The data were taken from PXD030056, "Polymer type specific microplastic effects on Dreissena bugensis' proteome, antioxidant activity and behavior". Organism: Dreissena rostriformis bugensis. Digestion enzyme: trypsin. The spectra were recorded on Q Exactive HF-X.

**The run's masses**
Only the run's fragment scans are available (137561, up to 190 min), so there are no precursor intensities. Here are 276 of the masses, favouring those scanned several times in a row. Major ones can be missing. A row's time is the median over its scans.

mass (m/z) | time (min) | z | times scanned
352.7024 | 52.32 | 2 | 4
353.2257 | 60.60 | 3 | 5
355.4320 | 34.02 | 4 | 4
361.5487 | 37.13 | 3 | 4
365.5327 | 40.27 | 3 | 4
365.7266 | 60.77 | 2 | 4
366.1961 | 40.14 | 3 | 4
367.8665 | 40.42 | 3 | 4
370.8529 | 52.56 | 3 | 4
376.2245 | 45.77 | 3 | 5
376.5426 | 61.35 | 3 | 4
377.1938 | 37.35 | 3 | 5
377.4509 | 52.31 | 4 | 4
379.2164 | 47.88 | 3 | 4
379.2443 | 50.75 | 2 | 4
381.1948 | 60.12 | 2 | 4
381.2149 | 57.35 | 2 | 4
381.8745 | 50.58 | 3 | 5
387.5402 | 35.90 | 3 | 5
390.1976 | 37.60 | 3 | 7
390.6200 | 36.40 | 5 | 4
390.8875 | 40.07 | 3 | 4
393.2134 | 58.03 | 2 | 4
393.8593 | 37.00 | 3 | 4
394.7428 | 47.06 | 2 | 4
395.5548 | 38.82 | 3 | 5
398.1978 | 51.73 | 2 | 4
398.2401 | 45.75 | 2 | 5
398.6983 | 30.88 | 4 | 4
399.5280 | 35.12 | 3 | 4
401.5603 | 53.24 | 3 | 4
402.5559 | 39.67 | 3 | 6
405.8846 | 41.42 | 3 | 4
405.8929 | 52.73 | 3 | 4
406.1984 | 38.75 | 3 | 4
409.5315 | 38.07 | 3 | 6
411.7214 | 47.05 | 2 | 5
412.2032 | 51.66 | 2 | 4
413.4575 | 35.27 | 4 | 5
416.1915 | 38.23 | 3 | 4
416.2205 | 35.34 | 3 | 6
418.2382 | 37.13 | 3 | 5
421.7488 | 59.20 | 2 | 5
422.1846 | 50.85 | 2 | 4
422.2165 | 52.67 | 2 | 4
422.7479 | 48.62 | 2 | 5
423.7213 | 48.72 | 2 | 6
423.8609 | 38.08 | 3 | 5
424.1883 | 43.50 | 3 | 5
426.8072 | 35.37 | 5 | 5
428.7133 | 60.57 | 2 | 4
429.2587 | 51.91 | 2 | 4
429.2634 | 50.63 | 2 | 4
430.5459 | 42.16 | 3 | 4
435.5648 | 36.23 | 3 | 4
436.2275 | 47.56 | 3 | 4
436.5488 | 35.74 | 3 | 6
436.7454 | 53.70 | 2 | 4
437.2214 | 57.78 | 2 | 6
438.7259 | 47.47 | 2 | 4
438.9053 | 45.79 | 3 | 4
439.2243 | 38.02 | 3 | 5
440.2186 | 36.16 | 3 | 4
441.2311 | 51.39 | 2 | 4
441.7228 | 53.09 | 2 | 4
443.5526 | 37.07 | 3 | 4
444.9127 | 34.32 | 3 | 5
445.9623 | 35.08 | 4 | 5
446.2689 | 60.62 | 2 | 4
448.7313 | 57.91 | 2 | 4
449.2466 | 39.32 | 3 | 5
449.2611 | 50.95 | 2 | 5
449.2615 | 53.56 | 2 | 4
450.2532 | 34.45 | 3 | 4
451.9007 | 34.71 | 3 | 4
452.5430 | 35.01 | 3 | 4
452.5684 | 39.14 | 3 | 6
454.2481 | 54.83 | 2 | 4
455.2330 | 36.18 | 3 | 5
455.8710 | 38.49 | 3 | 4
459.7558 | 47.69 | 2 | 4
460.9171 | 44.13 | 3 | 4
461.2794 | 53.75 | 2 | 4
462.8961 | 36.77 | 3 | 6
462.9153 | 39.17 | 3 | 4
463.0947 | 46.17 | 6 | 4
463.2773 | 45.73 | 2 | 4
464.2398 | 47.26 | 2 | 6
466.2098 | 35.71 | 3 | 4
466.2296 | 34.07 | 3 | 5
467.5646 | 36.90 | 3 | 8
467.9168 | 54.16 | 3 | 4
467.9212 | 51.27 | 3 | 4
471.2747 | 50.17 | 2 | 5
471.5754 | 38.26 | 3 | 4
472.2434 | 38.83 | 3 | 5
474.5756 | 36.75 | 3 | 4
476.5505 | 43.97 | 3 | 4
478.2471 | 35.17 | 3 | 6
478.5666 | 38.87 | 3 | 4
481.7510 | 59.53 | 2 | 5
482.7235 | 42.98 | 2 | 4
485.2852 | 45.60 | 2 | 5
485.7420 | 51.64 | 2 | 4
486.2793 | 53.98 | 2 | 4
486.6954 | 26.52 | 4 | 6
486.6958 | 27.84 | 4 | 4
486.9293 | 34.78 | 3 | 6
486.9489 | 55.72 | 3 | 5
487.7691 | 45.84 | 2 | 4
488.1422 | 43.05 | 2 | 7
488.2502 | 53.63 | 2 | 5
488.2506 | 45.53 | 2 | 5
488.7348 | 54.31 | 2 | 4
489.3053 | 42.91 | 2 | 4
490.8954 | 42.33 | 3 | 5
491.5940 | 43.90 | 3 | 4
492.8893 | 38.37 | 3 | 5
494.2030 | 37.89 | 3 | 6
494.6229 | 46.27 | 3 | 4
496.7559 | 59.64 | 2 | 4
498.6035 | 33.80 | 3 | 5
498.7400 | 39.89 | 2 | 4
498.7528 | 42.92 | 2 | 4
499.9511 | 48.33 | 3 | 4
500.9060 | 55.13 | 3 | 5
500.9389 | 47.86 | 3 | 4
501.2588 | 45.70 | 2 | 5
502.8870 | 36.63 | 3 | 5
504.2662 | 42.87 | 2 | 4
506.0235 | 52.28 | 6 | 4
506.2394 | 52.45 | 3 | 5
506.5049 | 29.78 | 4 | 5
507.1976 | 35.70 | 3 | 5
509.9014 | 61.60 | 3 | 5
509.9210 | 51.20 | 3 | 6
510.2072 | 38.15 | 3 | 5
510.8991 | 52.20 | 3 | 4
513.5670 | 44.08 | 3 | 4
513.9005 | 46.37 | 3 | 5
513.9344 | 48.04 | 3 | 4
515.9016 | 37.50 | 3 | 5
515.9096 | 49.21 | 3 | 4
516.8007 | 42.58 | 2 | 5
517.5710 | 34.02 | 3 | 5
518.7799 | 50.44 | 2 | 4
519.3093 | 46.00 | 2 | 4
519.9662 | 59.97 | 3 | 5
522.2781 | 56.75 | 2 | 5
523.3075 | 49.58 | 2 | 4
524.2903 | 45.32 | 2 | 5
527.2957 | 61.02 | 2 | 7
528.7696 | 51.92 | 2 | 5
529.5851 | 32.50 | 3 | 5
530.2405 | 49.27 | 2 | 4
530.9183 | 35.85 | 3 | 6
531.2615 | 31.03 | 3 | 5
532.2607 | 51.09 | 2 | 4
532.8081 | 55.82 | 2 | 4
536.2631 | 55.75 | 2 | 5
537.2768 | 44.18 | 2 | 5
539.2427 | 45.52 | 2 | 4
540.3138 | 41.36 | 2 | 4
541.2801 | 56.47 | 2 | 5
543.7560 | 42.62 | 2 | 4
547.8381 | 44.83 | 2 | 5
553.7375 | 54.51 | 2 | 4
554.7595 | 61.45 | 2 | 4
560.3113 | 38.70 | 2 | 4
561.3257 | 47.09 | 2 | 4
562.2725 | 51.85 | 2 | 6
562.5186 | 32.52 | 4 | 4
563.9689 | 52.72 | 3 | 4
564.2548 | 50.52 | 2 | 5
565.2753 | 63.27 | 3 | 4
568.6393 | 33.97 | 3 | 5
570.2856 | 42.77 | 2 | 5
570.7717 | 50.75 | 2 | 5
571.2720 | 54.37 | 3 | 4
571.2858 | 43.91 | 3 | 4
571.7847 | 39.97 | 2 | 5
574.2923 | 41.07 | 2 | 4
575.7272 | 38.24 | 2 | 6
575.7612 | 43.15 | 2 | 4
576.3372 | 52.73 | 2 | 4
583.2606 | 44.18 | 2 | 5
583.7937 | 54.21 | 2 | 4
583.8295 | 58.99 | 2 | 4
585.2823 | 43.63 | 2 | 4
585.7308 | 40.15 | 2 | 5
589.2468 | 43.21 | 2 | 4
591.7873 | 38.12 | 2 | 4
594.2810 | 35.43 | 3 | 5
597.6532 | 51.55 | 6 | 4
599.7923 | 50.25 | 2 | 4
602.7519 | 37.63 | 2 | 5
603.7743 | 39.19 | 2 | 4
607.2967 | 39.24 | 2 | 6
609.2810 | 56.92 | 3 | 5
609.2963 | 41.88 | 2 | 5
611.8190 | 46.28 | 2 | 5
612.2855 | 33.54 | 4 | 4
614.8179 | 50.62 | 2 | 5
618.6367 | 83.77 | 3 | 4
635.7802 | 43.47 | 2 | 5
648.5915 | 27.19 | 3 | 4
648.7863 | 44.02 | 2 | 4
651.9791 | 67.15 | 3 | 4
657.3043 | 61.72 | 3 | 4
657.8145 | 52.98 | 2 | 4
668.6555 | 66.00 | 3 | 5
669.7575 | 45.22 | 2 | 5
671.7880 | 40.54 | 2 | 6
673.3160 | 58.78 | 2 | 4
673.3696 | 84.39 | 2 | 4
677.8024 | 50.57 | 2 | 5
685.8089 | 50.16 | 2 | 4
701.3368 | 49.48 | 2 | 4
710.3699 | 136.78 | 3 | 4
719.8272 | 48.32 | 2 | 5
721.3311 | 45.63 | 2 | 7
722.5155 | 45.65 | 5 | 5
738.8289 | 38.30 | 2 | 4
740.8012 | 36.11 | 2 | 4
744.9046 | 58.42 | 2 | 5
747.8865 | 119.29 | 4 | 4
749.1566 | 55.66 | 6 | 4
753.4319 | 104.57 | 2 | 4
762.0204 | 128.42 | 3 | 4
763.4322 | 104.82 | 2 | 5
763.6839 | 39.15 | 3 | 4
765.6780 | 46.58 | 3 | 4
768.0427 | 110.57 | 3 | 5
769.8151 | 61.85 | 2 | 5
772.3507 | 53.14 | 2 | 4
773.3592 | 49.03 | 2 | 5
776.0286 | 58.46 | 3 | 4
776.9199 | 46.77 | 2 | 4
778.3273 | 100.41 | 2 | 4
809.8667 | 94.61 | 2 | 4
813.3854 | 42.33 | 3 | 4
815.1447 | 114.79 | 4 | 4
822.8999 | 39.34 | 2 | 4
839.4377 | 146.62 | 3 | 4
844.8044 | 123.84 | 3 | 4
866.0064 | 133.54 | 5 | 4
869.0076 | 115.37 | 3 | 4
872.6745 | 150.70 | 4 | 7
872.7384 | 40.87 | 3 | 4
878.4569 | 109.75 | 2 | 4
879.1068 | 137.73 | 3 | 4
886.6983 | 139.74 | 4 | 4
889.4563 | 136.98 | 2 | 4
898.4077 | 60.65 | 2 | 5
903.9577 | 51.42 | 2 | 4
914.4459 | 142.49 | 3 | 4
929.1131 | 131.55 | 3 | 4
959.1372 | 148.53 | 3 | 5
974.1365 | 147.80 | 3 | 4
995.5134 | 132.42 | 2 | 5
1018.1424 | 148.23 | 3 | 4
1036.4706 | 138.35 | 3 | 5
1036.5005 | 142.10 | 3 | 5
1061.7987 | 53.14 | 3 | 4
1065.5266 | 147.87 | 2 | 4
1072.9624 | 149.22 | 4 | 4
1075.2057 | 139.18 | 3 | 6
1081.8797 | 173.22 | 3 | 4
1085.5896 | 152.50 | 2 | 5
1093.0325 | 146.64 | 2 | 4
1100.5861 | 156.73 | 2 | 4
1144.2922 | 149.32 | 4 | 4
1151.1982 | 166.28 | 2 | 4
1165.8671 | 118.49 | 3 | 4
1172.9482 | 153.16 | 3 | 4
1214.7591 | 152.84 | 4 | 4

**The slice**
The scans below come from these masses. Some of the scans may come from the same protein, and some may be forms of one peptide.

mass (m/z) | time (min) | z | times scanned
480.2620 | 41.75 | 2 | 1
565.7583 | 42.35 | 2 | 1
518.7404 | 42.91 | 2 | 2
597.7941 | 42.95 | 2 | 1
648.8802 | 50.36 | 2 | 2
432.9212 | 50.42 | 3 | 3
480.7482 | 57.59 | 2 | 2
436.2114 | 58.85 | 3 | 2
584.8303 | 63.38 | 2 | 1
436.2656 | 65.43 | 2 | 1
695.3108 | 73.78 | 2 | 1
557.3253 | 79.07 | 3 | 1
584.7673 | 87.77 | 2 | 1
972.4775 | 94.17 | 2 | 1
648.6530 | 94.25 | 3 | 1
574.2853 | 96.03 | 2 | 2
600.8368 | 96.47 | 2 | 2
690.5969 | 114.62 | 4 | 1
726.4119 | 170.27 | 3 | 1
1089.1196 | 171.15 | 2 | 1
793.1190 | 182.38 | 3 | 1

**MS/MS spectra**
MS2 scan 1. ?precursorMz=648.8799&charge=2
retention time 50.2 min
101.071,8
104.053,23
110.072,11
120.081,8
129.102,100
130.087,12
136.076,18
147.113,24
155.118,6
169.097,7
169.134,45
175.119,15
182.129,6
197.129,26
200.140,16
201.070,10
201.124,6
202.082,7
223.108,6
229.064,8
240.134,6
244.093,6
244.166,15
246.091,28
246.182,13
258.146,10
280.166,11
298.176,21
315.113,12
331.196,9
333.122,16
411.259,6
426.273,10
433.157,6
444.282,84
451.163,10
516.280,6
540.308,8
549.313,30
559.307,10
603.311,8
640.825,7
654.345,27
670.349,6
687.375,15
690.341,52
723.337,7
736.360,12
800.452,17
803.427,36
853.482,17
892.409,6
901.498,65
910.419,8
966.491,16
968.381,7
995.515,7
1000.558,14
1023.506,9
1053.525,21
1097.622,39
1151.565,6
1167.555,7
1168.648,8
Putative IDs:
  KAPVTLQDPTVK (99%)
Source protein: FAD-binding FR-type domain-containing protein (DPMN_001140, A0A9D4RST1, Dreissena polymorpha)
Fragment annotation: 101.071 is Q immonium, 129.102 is y1-H2O+, 130.087 is y1-NH3+, 147.113 is y1+, 182.129 is b2-H2O+, 200.140 is b2+, 246.182 is y2+, 280.166 is b3-NH3+, 298.176 is internal PVT, 411.259 is internal PVTL, 426.273 is y4-H2O+, 444.282 is y4+, 540.308 is y10-H2O++, 549.313 is y10++, 559.307 is y5+, 654.345 is internal PVTLQD, 670.349 is y6-NH3+, 687.375 is y6+, 800.452 is y7+, 853.482 is b8+, 901.498 is y8+, 1000.558 is y9+, 1097.622 is y10+, 1168.648 is y11+

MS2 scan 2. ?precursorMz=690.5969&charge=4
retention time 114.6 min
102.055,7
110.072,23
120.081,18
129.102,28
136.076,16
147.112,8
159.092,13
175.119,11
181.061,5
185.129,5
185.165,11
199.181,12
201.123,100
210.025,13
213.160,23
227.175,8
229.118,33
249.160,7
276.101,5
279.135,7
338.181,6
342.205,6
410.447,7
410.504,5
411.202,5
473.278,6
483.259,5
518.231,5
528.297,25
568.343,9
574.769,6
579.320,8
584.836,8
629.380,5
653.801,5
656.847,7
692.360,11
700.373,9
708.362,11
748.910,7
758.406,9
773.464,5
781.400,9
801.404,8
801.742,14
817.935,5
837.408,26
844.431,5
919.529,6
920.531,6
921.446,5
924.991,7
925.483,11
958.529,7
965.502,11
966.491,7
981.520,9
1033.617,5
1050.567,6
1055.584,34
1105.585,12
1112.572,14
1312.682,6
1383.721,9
Putative IDs: unknown

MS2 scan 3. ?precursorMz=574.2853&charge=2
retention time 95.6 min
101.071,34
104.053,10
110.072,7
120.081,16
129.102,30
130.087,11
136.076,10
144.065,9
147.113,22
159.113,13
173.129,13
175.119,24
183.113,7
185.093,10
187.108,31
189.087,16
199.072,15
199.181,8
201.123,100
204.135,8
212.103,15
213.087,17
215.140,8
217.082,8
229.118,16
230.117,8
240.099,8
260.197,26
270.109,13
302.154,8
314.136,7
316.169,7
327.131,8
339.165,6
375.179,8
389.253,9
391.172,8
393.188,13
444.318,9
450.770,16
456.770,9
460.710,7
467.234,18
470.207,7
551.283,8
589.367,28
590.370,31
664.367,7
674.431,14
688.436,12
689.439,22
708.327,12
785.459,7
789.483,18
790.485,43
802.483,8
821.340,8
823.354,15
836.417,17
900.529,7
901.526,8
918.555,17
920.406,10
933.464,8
Putative IDs:
  DVPGDIFAEGK (99%)
Source protein: Glucose-6-phosphate 1-dehydrogenase (DPMN_018013, A0A9D4NGH1, Dreissena polymorpha)
Fragment annotation: 120.081 is F immonium, 129.102 is y1-H2O+, 130.087 is y1-NH3+, 147.113 is y1+, 187.108 is a2+, 204.135 is y2+, 467.234 is y9++, 551.283 is y5+, 664.367 is y6+, 836.417 is y8+, 933.464 is y9+
Probable co-eluting peptide: DLQTVSITLR [z=2] - 175.119 is y1+, 229.118 is b2+, 389.253 is y3+, 589.367 is y5+, 688.436 is y6+, 789.483 is y7+

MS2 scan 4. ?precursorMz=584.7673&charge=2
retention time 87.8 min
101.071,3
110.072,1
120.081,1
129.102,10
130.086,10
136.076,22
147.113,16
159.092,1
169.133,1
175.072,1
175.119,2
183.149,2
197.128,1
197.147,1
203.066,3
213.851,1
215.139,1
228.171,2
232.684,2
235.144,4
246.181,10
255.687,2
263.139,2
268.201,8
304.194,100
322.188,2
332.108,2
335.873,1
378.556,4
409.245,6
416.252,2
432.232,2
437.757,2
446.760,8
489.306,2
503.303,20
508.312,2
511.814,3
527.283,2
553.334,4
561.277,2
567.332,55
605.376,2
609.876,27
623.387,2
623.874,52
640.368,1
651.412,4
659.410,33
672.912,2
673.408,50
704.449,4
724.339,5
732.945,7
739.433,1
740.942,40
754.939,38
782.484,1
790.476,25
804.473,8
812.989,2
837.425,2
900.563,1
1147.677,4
Putative IDs:
  SDELYEAWR (90%)
Source protein: Glucose-6-phosphate 1-dehydrogenase (DPMN_018013, A0A9D4NGH1, Dreissena polymorpha)
Fragment annotation: 136.076 is Y immonium, 159.092 is W immonium, 175.072 is a2+, 175.119 is y1+, 203.066 is b2+, 332.108 is b3+, 432.232 is y3+, 561.277 is y4+, 724.339 is y5+, 837.425 is y6+

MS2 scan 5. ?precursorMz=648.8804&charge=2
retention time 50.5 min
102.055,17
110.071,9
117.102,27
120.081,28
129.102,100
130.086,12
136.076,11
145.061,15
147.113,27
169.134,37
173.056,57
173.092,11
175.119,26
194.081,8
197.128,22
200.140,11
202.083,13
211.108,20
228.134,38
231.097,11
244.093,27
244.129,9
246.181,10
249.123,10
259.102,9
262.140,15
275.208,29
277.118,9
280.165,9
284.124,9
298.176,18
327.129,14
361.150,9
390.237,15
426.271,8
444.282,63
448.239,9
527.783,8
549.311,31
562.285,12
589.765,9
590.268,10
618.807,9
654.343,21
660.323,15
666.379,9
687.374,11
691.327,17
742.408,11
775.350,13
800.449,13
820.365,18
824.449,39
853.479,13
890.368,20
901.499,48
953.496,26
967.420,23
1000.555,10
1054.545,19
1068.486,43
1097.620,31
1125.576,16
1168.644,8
The same precursor as scan 1 and at about the same time. The peaks in common include that scan's y4+, y6+, y7+, y8+, y9+, y10+, y10++ and y11+.
Putative IDs:
  KAPVTLQDPTVK (99%)
Source protein: FAD-binding FR-type domain-containing protein (DPMN_001140, A0A9D4RST1, Dreissena polymorpha)
Fragment annotation: 129.102 is y1-H2O+, 130.086 is y1-NH3+, 147.113 is y1+, 200.140 is b2+, 246.181 is y2+, 280.165 is b3-NH3+, 298.176 is internal PVT, 426.271 is y4-H2O+, 444.282 is y4+, 549.311 is y10++, 654.343 is internal PVTLQD, 687.374 is y6+, 800.449 is y7+, 853.479 is b8+, 901.499 is y8+, 1000.555 is y9+, 1097.620 is y10+, 1168.644 is y11+

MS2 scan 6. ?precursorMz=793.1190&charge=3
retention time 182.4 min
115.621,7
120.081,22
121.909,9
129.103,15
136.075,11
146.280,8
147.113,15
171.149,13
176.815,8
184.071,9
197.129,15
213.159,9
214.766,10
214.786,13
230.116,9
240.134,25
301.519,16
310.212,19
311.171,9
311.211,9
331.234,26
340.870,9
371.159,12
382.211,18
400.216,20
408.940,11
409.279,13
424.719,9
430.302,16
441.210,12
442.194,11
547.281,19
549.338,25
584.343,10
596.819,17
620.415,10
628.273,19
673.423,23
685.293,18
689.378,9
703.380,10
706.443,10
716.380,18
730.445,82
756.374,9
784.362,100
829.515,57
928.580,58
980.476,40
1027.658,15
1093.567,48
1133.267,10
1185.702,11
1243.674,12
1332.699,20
Putative IDs:
  PGSEAWGVPVLVGTVVVGATAVLAK (99%)
Source protein: FAD-binding FR-type domain-containing protein (DPMN_001140, A0A9D4RST1, Dreissena polymorpha)
Fragment annotation: 129.103 is y1-H2O+, 147.113 is y1+, 197.129 is internal VP, 213.159 is internal VL, 310.212 is internal PVL, 331.234 is y3+, 371.159 is b4+, 409.279 is internal VPVL, 430.302 is y4+, 442.194 is b5+, 628.273 is b6+, 673.423 is y7+, 685.293 is b7+, 730.445 is y8+, 784.362 is b8+, 829.515 is y9+, 928.580 is y10+, 980.476 is b10+, 1027.658 is y11+, 1093.567 is b11+, 1332.699 is b14-H2O+

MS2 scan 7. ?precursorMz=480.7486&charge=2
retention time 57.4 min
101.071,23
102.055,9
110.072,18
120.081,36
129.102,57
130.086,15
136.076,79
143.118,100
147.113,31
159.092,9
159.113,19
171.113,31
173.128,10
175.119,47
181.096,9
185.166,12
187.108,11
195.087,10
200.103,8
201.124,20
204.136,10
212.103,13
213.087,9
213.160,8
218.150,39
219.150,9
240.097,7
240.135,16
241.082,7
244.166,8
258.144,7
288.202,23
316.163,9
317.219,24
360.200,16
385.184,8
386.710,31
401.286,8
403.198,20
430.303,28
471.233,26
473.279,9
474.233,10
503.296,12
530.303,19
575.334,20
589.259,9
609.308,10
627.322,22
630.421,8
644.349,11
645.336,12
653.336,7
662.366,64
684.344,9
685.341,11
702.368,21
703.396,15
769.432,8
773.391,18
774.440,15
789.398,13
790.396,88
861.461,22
Putative IDs: no confident match

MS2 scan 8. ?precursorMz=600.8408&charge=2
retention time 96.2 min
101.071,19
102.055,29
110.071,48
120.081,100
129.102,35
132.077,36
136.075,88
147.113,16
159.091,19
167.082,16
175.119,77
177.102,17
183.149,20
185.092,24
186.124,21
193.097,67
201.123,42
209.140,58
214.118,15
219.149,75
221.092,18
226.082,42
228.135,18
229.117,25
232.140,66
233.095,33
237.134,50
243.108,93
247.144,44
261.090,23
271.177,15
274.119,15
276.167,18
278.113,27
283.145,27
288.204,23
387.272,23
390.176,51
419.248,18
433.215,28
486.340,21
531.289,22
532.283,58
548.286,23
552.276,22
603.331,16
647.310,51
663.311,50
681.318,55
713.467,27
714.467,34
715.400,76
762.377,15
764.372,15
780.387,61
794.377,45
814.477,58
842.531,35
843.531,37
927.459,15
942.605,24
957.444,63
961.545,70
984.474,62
Putative IDs:
  EMVQNLVVLR (90%)
Source protein: Glucose-6-phosphate 1-dehydrogenase (DPMN_018013, A0A9D4NGH1, Dreissena polymorpha)
Fragment annotation: 101.071 is Q immonium, 102.055 is a1+, 175.119 is y1+, 233.095 is a2+, 261.090 is b2+, 271.177 is y2-NH3+, 288.204 is y2+, 387.272 is y3+, 486.340 is y4+, 713.467 is y6+

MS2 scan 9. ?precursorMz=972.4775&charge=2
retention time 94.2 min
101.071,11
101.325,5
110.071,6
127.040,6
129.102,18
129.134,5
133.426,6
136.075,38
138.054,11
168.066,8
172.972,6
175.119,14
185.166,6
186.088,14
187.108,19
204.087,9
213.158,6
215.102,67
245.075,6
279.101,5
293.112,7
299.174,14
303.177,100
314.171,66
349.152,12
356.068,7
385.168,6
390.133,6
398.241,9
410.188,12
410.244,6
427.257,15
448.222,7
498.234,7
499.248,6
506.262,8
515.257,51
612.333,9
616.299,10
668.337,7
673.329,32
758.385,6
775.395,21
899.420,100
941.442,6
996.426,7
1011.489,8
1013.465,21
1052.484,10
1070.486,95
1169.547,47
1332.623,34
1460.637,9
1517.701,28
Putative IDs: unidentified

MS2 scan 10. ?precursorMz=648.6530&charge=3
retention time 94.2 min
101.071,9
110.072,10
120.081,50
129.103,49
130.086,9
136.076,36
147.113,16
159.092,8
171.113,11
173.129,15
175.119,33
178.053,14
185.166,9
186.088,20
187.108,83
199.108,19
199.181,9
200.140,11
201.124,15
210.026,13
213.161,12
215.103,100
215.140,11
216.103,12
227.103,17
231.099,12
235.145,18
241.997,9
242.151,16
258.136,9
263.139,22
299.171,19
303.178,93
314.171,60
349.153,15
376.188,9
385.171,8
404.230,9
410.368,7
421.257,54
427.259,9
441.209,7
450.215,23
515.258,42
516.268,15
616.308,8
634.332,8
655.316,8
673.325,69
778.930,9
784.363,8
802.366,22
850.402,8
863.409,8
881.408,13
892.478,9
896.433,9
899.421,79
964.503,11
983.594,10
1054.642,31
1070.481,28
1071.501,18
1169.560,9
Putative IDs: unknown

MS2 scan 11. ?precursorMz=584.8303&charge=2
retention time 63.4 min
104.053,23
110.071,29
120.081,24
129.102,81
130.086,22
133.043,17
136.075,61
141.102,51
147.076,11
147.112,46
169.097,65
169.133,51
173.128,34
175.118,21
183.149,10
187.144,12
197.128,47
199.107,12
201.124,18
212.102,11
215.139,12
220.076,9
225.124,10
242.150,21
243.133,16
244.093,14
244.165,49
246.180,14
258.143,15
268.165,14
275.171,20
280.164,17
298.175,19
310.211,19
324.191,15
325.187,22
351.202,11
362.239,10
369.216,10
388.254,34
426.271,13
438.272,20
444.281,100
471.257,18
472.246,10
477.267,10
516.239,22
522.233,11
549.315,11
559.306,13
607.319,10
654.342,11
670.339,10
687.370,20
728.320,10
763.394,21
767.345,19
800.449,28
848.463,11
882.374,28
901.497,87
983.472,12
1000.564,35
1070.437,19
Relative to scan 1, the neutral mass is about 128.10 Da lighter. The peaks in common include that scan's y2+, y4+, y5+, y6+, y7+, y8+, y9+ and y10++.
Putative IDs:
  APVTLQDPTVK (99%)
Source protein: FAD-binding FR-type domain-containing protein (DPMN_001140, A0A9D4RST1, Dreissena polymorpha)
Fragment annotation: 129.102 is y1-H2O+, 130.086 is y1-NH3+, 141.102 is a2+, 147.112 is y1+, 169.097 is b2+, 246.180 is y2+, 268.165 is b3+, 280.164 is internal PVT-H2O, 298.175 is internal PVT, 351.202 is b4-H2O+, 369.216 is b4+, 426.271 is y4-H2O+, 444.281 is y4+, 549.315 is y10++, 559.306 is y5+, 654.342 is internal PVTLQD, 670.339 is y6-NH3+, 687.370 is y6+, 800.449 is y7+, 901.497 is y8+, 1000.564 is y9+

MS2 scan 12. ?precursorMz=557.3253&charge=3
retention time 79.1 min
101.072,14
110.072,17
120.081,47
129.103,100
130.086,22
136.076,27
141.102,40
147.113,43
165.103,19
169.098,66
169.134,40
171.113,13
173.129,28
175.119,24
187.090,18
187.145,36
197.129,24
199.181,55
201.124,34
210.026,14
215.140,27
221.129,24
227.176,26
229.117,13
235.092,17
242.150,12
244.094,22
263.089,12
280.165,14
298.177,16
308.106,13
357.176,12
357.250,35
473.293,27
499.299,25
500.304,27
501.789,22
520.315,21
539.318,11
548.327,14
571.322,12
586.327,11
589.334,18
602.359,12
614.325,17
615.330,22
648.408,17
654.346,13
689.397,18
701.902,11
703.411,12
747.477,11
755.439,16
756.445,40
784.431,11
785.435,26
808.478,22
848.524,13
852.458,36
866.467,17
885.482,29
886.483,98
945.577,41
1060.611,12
Relative to scan 11, the neutral mass is about 501.31 Da heavier. Shared peaks include scan 11's b2+ and y1+. Moved by the same mass: scan 11's y2+ to 747.477 (y6+ here), y4+ to 945.577 (y8+ here), y5+ to 1060.611 (y9+ here).
Putative IDs:
  APVTLQDPTVKYPLK (90%)
Source protein: FAD-binding FR-type domain-containing protein (DPMN_001140, A0A9D4RST1, Dreissena polymorpha)
Fragment annotation: 101.072 is Q immonium, 129.103 is y1-H2O+, 130.086 is y1-NH3+, 136.076 is Y immonium, 141.102 is a2+, 147.113 is y1+, 169.098 is b2+, 280.165 is internal PVT-H2O, 298.177 is internal PVT, 357.176 is internal LQD, 357.250 is y3+, 473.293 is y8++, 520.315 is y4+, 539.318 is internal PVTLQ, 586.327 is y10-NH3++, 589.334 is internal PTVKY, 648.408 is y5+, 654.346 is internal PVTLQD, 701.902 is y12++, 747.477 is y6+, 848.524 is y7+, 945.577 is y8+, 1060.611 is y9+

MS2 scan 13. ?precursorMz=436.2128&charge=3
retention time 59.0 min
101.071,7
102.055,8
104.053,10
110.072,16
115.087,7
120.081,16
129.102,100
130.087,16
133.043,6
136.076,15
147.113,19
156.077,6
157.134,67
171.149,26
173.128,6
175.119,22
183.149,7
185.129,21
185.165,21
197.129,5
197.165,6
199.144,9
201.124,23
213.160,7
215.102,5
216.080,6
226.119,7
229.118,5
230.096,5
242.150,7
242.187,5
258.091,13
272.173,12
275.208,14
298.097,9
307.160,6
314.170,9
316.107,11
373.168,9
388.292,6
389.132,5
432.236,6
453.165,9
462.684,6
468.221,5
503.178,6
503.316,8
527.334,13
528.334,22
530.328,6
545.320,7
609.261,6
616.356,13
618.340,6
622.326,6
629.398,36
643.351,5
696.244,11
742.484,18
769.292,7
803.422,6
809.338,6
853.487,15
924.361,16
Putative IDs:
  AIVVDINEHC(cam)H (99%)
Source protein: Copper transport protein (DPMN_150573, A0A9D4FJK1, Dreissena polymorpha)
Fragment annotation: 102.055 is E immonium, 110.072 is H immonium, 133.043 is C(cam) immonium, 156.077 is y1+, 157.134 is a2+, 185.129 is b2+, 298.097 is y2-H2O+, 314.170 is internal VVD, 316.107 is y2+, 453.165 is y3+, 462.684 is y7++, 696.244 is y5+, 809.338 is y6+, 924.361 is y7+

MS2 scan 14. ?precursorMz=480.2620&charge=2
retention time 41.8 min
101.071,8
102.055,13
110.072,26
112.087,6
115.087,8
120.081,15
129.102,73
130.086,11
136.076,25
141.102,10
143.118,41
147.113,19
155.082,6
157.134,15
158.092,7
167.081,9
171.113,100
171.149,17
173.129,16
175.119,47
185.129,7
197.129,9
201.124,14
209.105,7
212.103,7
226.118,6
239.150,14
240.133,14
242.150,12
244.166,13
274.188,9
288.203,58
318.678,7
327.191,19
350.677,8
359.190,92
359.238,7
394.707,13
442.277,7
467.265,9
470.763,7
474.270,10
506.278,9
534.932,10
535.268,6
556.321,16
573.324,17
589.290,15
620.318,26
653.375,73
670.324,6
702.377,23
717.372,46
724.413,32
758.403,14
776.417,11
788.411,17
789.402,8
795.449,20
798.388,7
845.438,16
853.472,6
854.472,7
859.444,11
Putative IDs: unassigned

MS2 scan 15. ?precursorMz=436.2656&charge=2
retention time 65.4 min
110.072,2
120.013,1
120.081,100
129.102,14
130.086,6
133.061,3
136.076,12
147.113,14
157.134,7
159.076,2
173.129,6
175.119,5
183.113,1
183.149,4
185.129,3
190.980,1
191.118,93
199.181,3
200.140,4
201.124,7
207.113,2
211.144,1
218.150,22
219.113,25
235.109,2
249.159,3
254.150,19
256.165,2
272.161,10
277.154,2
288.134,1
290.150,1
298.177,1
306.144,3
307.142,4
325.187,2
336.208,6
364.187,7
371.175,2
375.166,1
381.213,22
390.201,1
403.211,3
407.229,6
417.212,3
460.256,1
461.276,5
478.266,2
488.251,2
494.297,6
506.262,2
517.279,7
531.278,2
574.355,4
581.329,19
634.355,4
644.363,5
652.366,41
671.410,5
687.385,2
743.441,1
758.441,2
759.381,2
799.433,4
Putative IDs:
  ISPLSNLK (80%)
Source protein: DJ-1/PfpI domain-containing protein (DPMN_059826, A0A9D4C4M9, Dreissena polymorpha), if the peptide is right
Fragment annotation: 129.102 is y1-H2O+, 130.086 is y1-NH3+, 147.113 is y1+, 173.129 is a2+, 183.113 is b2-H2O+, 201.124 is b2+, 298.177 is b3+, 336.208 is y6++, 461.276 is y4+, 574.355 is y5+, 671.410 is y6+, 758.441 is y7+

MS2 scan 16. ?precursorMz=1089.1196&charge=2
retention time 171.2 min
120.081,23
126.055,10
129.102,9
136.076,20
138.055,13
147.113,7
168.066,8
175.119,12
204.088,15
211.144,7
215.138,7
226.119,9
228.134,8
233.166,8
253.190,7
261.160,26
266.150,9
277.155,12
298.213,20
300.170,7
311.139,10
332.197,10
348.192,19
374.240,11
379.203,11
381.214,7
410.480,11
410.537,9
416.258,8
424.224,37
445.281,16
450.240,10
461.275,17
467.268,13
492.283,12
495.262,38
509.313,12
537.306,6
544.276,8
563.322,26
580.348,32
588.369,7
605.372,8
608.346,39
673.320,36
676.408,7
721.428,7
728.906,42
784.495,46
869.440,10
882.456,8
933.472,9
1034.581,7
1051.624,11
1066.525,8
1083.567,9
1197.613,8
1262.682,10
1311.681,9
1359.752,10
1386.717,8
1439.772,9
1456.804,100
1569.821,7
Putative IDs:
  LFYLALPPSVYEPVTLNIK (99%)
Source protein: Glucose-6-phosphate 1-dehydrogenase (DPMN_018013, A0A9D4NGH1, Dreissena polymorpha)
Fragment annotation: 120.081 is F immonium, 129.102 is y1-H2O+, 136.076 is Y immonium, 147.113 is y1+, 211.144 is internal LP, 215.138 is internal TL, 228.134 is internal LN, 233.166 is a2+, 261.160 is b2+, 277.155 is internal YL, 298.213 is internal LAL, 311.139 is internal FY, 348.192 is internal YLA, 374.240 is y3+, 381.214 is internal PPSV, 424.224 is b3+, 461.275 is internal YLAL, 495.262 is internal FYLA, 509.313 is a4+, 537.306 is b4+, 544.276 is internal PPSVY, 580.348 is a5+, 588.369 is y5+, 608.346 is b5+, 673.320 is internal PPSVYE, 721.428 is b6+, 728.906 is y13++, 784.495 is y7+, 1359.752 is y12+, 1439.772 is y13-NH3+, 1456.804 is y13+

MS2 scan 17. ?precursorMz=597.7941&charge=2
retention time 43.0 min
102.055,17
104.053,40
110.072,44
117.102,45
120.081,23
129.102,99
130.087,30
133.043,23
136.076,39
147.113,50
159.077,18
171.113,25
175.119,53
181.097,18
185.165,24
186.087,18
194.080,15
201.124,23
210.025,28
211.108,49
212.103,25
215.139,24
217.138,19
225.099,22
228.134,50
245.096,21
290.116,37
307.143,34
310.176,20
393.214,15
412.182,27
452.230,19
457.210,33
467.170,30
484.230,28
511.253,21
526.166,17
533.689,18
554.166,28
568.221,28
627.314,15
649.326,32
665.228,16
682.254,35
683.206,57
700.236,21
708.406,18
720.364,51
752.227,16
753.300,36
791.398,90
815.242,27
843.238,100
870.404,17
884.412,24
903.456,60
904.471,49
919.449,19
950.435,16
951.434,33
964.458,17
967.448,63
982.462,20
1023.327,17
Putative IDs:
  VQPNEAVYM(ox)K (99%)
Source protein: Glucose-6-phosphate 1-dehydrogenase (DPMN_018013, A0A9D4NGH1, Dreissena polymorpha)
Fragment annotation: 102.055 is E immonium, 104.053 is M immonium, 129.102 is y1-H2O+, 130.087 is y1-NH3+, 136.076 is Y immonium, 147.113 is y1+, 211.108 is b2-NH3+, 228.134 is b2+, 393.214 is y3-CH4SO+, 412.182 is internal PNEA, 452.230 is y8-CH4SO++, 457.210 is y3+, 484.230 is y8++, 511.253 is internal PNEAV, 627.314 is y5+, 720.364 is b7-H2O+, 870.404 is y7+, 884.412 is b8-NH3+, 903.456 is y8-CH4SO+, 950.435 is y8-NH3+, 967.448 is y8+

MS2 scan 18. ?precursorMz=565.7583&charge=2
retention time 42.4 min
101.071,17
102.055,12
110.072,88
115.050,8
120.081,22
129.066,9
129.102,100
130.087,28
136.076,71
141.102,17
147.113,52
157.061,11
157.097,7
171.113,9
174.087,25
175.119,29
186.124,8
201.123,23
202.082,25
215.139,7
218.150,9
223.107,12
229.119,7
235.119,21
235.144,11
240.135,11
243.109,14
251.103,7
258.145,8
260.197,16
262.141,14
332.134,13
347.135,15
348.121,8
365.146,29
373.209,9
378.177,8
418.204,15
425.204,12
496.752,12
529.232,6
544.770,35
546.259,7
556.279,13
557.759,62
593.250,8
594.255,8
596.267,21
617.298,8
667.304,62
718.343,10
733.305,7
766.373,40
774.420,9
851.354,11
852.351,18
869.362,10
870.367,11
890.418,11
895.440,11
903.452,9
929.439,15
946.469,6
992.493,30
Putative IDs:
  NSYVAGNYDK (99%)
Source protein: Glucose-6-phosphate 1-dehydrogenase (DPMN_018013, A0A9D4NGH1, Dreissena polymorpha)
Fragment annotation: 129.102 is y1-H2O+, 130.087 is y1-NH3+, 136.076 is Y immonium, 147.113 is y1+, 174.087 is a2+, 202.082 is b2+, 243.109 is internal AGN, 262.141 is y2+, 347.135 is b3-H2O+, 348.121 is b3-NH3+, 365.146 is b3+, 425.204 is y3+, 596.267 is y5+, 667.304 is y6+, 766.373 is y7+, 852.351 is b8-NH3+, 929.439 is y8+

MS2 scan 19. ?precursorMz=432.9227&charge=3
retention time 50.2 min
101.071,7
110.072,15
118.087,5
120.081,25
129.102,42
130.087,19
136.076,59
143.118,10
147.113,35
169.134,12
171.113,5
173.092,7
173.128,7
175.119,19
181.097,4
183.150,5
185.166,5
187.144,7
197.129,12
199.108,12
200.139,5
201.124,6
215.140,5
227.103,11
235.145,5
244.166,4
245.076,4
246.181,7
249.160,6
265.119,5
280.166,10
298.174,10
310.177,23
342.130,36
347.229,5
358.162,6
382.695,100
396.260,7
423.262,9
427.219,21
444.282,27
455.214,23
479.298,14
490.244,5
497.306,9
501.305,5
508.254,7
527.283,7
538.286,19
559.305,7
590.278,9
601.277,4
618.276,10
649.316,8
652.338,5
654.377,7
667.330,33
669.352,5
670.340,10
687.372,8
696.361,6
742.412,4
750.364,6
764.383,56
Same neutral mass as scan 5, in a different charge state and at about the same time. Shared peaks include that scan's b2+, y1+, y2+, y4+ and y6+.
Putative IDs:
  KAPVTLQDPTVK (99%)
Source protein: FAD-binding FR-type domain-containing protein (DPMN_001140, A0A9D4RST1, Dreissena polymorpha)
Fragment annotation: 101.071 is Q immonium, 129.102 is y1-H2O+, 130.087 is y1-NH3+, 147.113 is y1+, 200.139 is b2+, 246.181 is y2+, 249.160 is b5++, 280.166 is b3-NH3+, 347.229 is y3+, 396.260 is b4+, 444.282 is y4+, 479.298 is b5-H2O+, 497.306 is b5+, 559.305 is y5+, 669.352 is y6-H2O+, 670.340 is y6-NH3+, 687.372 is y6+

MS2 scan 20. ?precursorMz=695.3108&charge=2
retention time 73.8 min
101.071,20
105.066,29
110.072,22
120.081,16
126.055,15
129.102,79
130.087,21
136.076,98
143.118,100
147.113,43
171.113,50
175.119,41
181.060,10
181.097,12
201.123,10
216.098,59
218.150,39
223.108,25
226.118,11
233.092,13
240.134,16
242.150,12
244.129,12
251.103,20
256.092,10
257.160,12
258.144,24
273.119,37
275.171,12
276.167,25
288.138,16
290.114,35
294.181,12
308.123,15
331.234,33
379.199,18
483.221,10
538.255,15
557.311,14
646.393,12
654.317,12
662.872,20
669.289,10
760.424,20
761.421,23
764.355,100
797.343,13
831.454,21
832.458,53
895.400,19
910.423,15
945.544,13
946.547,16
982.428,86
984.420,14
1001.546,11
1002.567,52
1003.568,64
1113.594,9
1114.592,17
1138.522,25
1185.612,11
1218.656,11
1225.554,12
Putative IDs:
  YSGVSMPEAYER isolated at M+1 (99%)
Source protein: Glucose-6-phosphate 1-dehydrogenase (DPMN_018013, A0A9D4NGH1, Dreissena polymorpha)
Fragment annotation: 136.076 is Y immonium, 175.119 is y1+, 223.108 is a2+, 226.118 is internal SGV-H2O, 233.092 is b2-H2O+, 244.129 is internal SGV, 251.103 is b2+, 290.114 is b3-H2O+, 308.123 is b3+, 538.255 is y4+, 764.355 is y6+, 895.400 is y7+, 982.428 is y8+, 1138.522 is y10+, 1225.554 is y11+

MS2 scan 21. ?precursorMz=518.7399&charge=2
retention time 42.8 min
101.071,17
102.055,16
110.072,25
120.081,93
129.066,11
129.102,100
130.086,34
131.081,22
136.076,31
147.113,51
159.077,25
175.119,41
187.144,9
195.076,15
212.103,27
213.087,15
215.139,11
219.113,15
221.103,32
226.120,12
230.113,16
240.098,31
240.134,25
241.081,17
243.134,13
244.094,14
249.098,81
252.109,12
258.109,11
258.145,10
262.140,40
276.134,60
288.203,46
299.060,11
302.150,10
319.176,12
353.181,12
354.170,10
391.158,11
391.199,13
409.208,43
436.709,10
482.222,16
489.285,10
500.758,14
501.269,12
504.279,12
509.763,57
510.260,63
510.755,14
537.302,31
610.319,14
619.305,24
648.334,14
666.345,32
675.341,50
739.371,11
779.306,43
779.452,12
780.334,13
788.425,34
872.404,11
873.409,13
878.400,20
Putative IDs:
  SAVC(cam)DTDLR (80%)
Source protein: PX domain-containing protein (DPMN_090931, A0A9D4KZN1, Dreissena polymorpha), if the peptide is right
Fragment annotation: 131.081 is a2+, 159.077 is b2+, 175.119 is y1+, 240.134 is b3-H2O+, 258.145 is b3+, 288.203 is y2+, 504.279 is y4+, 619.305 is y5+, 878.400 is y7+

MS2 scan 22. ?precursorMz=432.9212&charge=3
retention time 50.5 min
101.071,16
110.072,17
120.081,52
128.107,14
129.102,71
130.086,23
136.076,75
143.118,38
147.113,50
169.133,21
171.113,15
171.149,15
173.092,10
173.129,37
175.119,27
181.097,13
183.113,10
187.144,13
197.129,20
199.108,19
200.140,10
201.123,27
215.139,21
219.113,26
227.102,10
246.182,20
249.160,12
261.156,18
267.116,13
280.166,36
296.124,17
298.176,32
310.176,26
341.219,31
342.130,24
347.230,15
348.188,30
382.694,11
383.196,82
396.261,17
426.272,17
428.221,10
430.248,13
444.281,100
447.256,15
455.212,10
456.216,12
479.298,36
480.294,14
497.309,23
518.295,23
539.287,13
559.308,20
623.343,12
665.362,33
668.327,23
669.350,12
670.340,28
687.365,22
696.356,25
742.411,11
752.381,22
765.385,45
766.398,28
Same neutral mass as scan 1, in a different charge state and at about the same time. Shared peaks include scan 1's b2+, y1+, y2+, y4+, y5+ and y6+.
Putative IDs:
  KAPVTLQDPTVK (99%)
Source protein: FAD-binding FR-type domain-containing protein (DPMN_001140, A0A9D4RST1, Dreissena polymorpha)
Fragment annotation: 101.071 is Q immonium, 129.102 is y1-H2O+, 130.086 is y1-NH3+, 147.113 is y1+, 183.113 is b2-NH3+, 200.140 is b2+, 246.182 is y2+, 249.160 is b5++, 280.166 is b3-NH3+, 298.176 is internal PVT, 347.230 is y3+, 396.261 is b4+, 426.272 is y4-H2O+, 444.281 is y4+, 479.298 is b5-H2O+, 497.309 is b5+, 559.308 is y5+, 670.340 is y6-NH3+, 687.365 is y6+

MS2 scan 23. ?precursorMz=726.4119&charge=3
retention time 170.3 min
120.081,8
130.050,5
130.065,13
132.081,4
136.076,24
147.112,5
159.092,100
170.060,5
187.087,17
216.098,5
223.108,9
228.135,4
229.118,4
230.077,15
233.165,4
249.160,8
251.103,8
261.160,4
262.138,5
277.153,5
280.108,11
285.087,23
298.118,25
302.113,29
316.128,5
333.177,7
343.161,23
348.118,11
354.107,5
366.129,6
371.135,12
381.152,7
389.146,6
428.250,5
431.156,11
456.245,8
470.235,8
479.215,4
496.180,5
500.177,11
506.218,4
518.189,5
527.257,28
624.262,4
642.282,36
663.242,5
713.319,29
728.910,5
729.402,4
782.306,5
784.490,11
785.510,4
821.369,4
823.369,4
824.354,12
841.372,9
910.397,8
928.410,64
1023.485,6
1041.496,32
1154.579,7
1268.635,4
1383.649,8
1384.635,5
Same neutral mass as scan 16, in a different charge state. Shared peaks include that scan's b2+, y1+, y7+ and y13++.
Putative IDs:
  LFYLALPPSVYEPVTLNIK (60%)
Source protein: Glucose-6-phosphate 1-dehydrogenase (DPMN_018013, A0A9D4NGH1, Dreissena polymorpha), if the peptide is right
Fragment annotation: 120.081 is F immonium, 136.076 is Y immonium, 147.112 is y1+, 233.165 is a2+, 261.160 is b2+, 728.910 is y13++, 784.490 is y7+

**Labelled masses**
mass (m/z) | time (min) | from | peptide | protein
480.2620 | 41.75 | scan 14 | unassigned | -
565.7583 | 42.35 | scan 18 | NSYVAGNYDK | Glucose-6-phosphate 1-dehydrogenase (A0A9D4NGH1)
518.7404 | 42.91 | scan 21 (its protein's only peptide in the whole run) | SAVC(cam)DTDLR (uncertain) | PX domain-containing protein (A0A9D4KZN1), if the peptide is right (rests on one peptide)
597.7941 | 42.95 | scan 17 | VQPNEAVYM(ox)K | Glucose-6-phosphate 1-dehydrogenase (A0A9D4NGH1)
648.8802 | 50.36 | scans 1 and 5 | KAPVTLQDPTVK | FAD-binding FR-type domain-containing protein (A0A9D4RST1)
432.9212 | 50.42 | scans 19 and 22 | KAPVTLQDPTVK | FAD-binding FR-type domain-containing protein (A0A9D4RST1)
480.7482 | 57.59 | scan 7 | unassigned | -
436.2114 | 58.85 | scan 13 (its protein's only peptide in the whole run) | AIVVDINEHC(cam)H | Copper transport protein (A0A9D4FJK1) (rests on one peptide)
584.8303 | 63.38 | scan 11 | APVTLQDPTVK | FAD-binding FR-type domain-containing protein (A0A9D4RST1)
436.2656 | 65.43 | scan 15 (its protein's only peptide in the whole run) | ISPLSNLK (uncertain) | DJ-1/PfpI domain-containing protein (A0A9D4C4M9), if the peptide is right (rests on one peptide)
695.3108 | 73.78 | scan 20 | YSGVSMPEAYER isolated at M+1 | Glucose-6-phosphate 1-dehydrogenase (A0A9D4NGH1)
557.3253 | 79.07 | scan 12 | APVTLQDPTVKYPLK | FAD-binding FR-type domain-containing protein (A0A9D4RST1)
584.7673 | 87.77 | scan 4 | SDELYEAWR | Glucose-6-phosphate 1-dehydrogenase (A0A9D4NGH1)
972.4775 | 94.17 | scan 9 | unassigned | -
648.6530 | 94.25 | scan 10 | unassigned | -
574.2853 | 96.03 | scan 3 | DVPGDIFAEGK | Glucose-6-phosphate 1-dehydrogenase (A0A9D4NGH1)
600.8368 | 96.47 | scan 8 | EMVQNLVVLR | Glucose-6-phosphate 1-dehydrogenase (A0A9D4NGH1)
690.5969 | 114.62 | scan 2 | unassigned | -
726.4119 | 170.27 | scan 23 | LFYLALPPSVYEPVTLNIK (uncertain) | Glucose-6-phosphate 1-dehydrogenase (A0A9D4NGH1), if the peptide is right
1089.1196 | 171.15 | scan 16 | LFYLALPPSVYEPVTLNIK | Glucose-6-phosphate 1-dehydrogenase (A0A9D4NGH1)
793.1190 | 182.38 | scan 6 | PGSEAWGVPVLVGTVVVGATAVLAK | FAD-binding FR-type domain-containing protein (A0A9D4RST1)

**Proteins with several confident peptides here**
- Scans 1, 5, 6, 11, 12, 19 and 22: 4 peptides of FAD-binding FR-type domain-containing protein (DPMN_001140, A0A9D4RST1, Dreissena polymorpha). These scans cover residues 2-26 and 36-51 of its 116 residues.
- Scans 3, 4, 8, 16, 17, 18 and 20: 7 peptides of Glucose-6-phosphate 1-dehydrogenase (DPMN_018013, A0A9D4NGH1, Dreissena polymorpha). These scans cover residues 116-125, 145-163, 215-224, 384-394, 404-413, 438-449 and 465-473 of its 525 residues. Scan 23 may belong here too.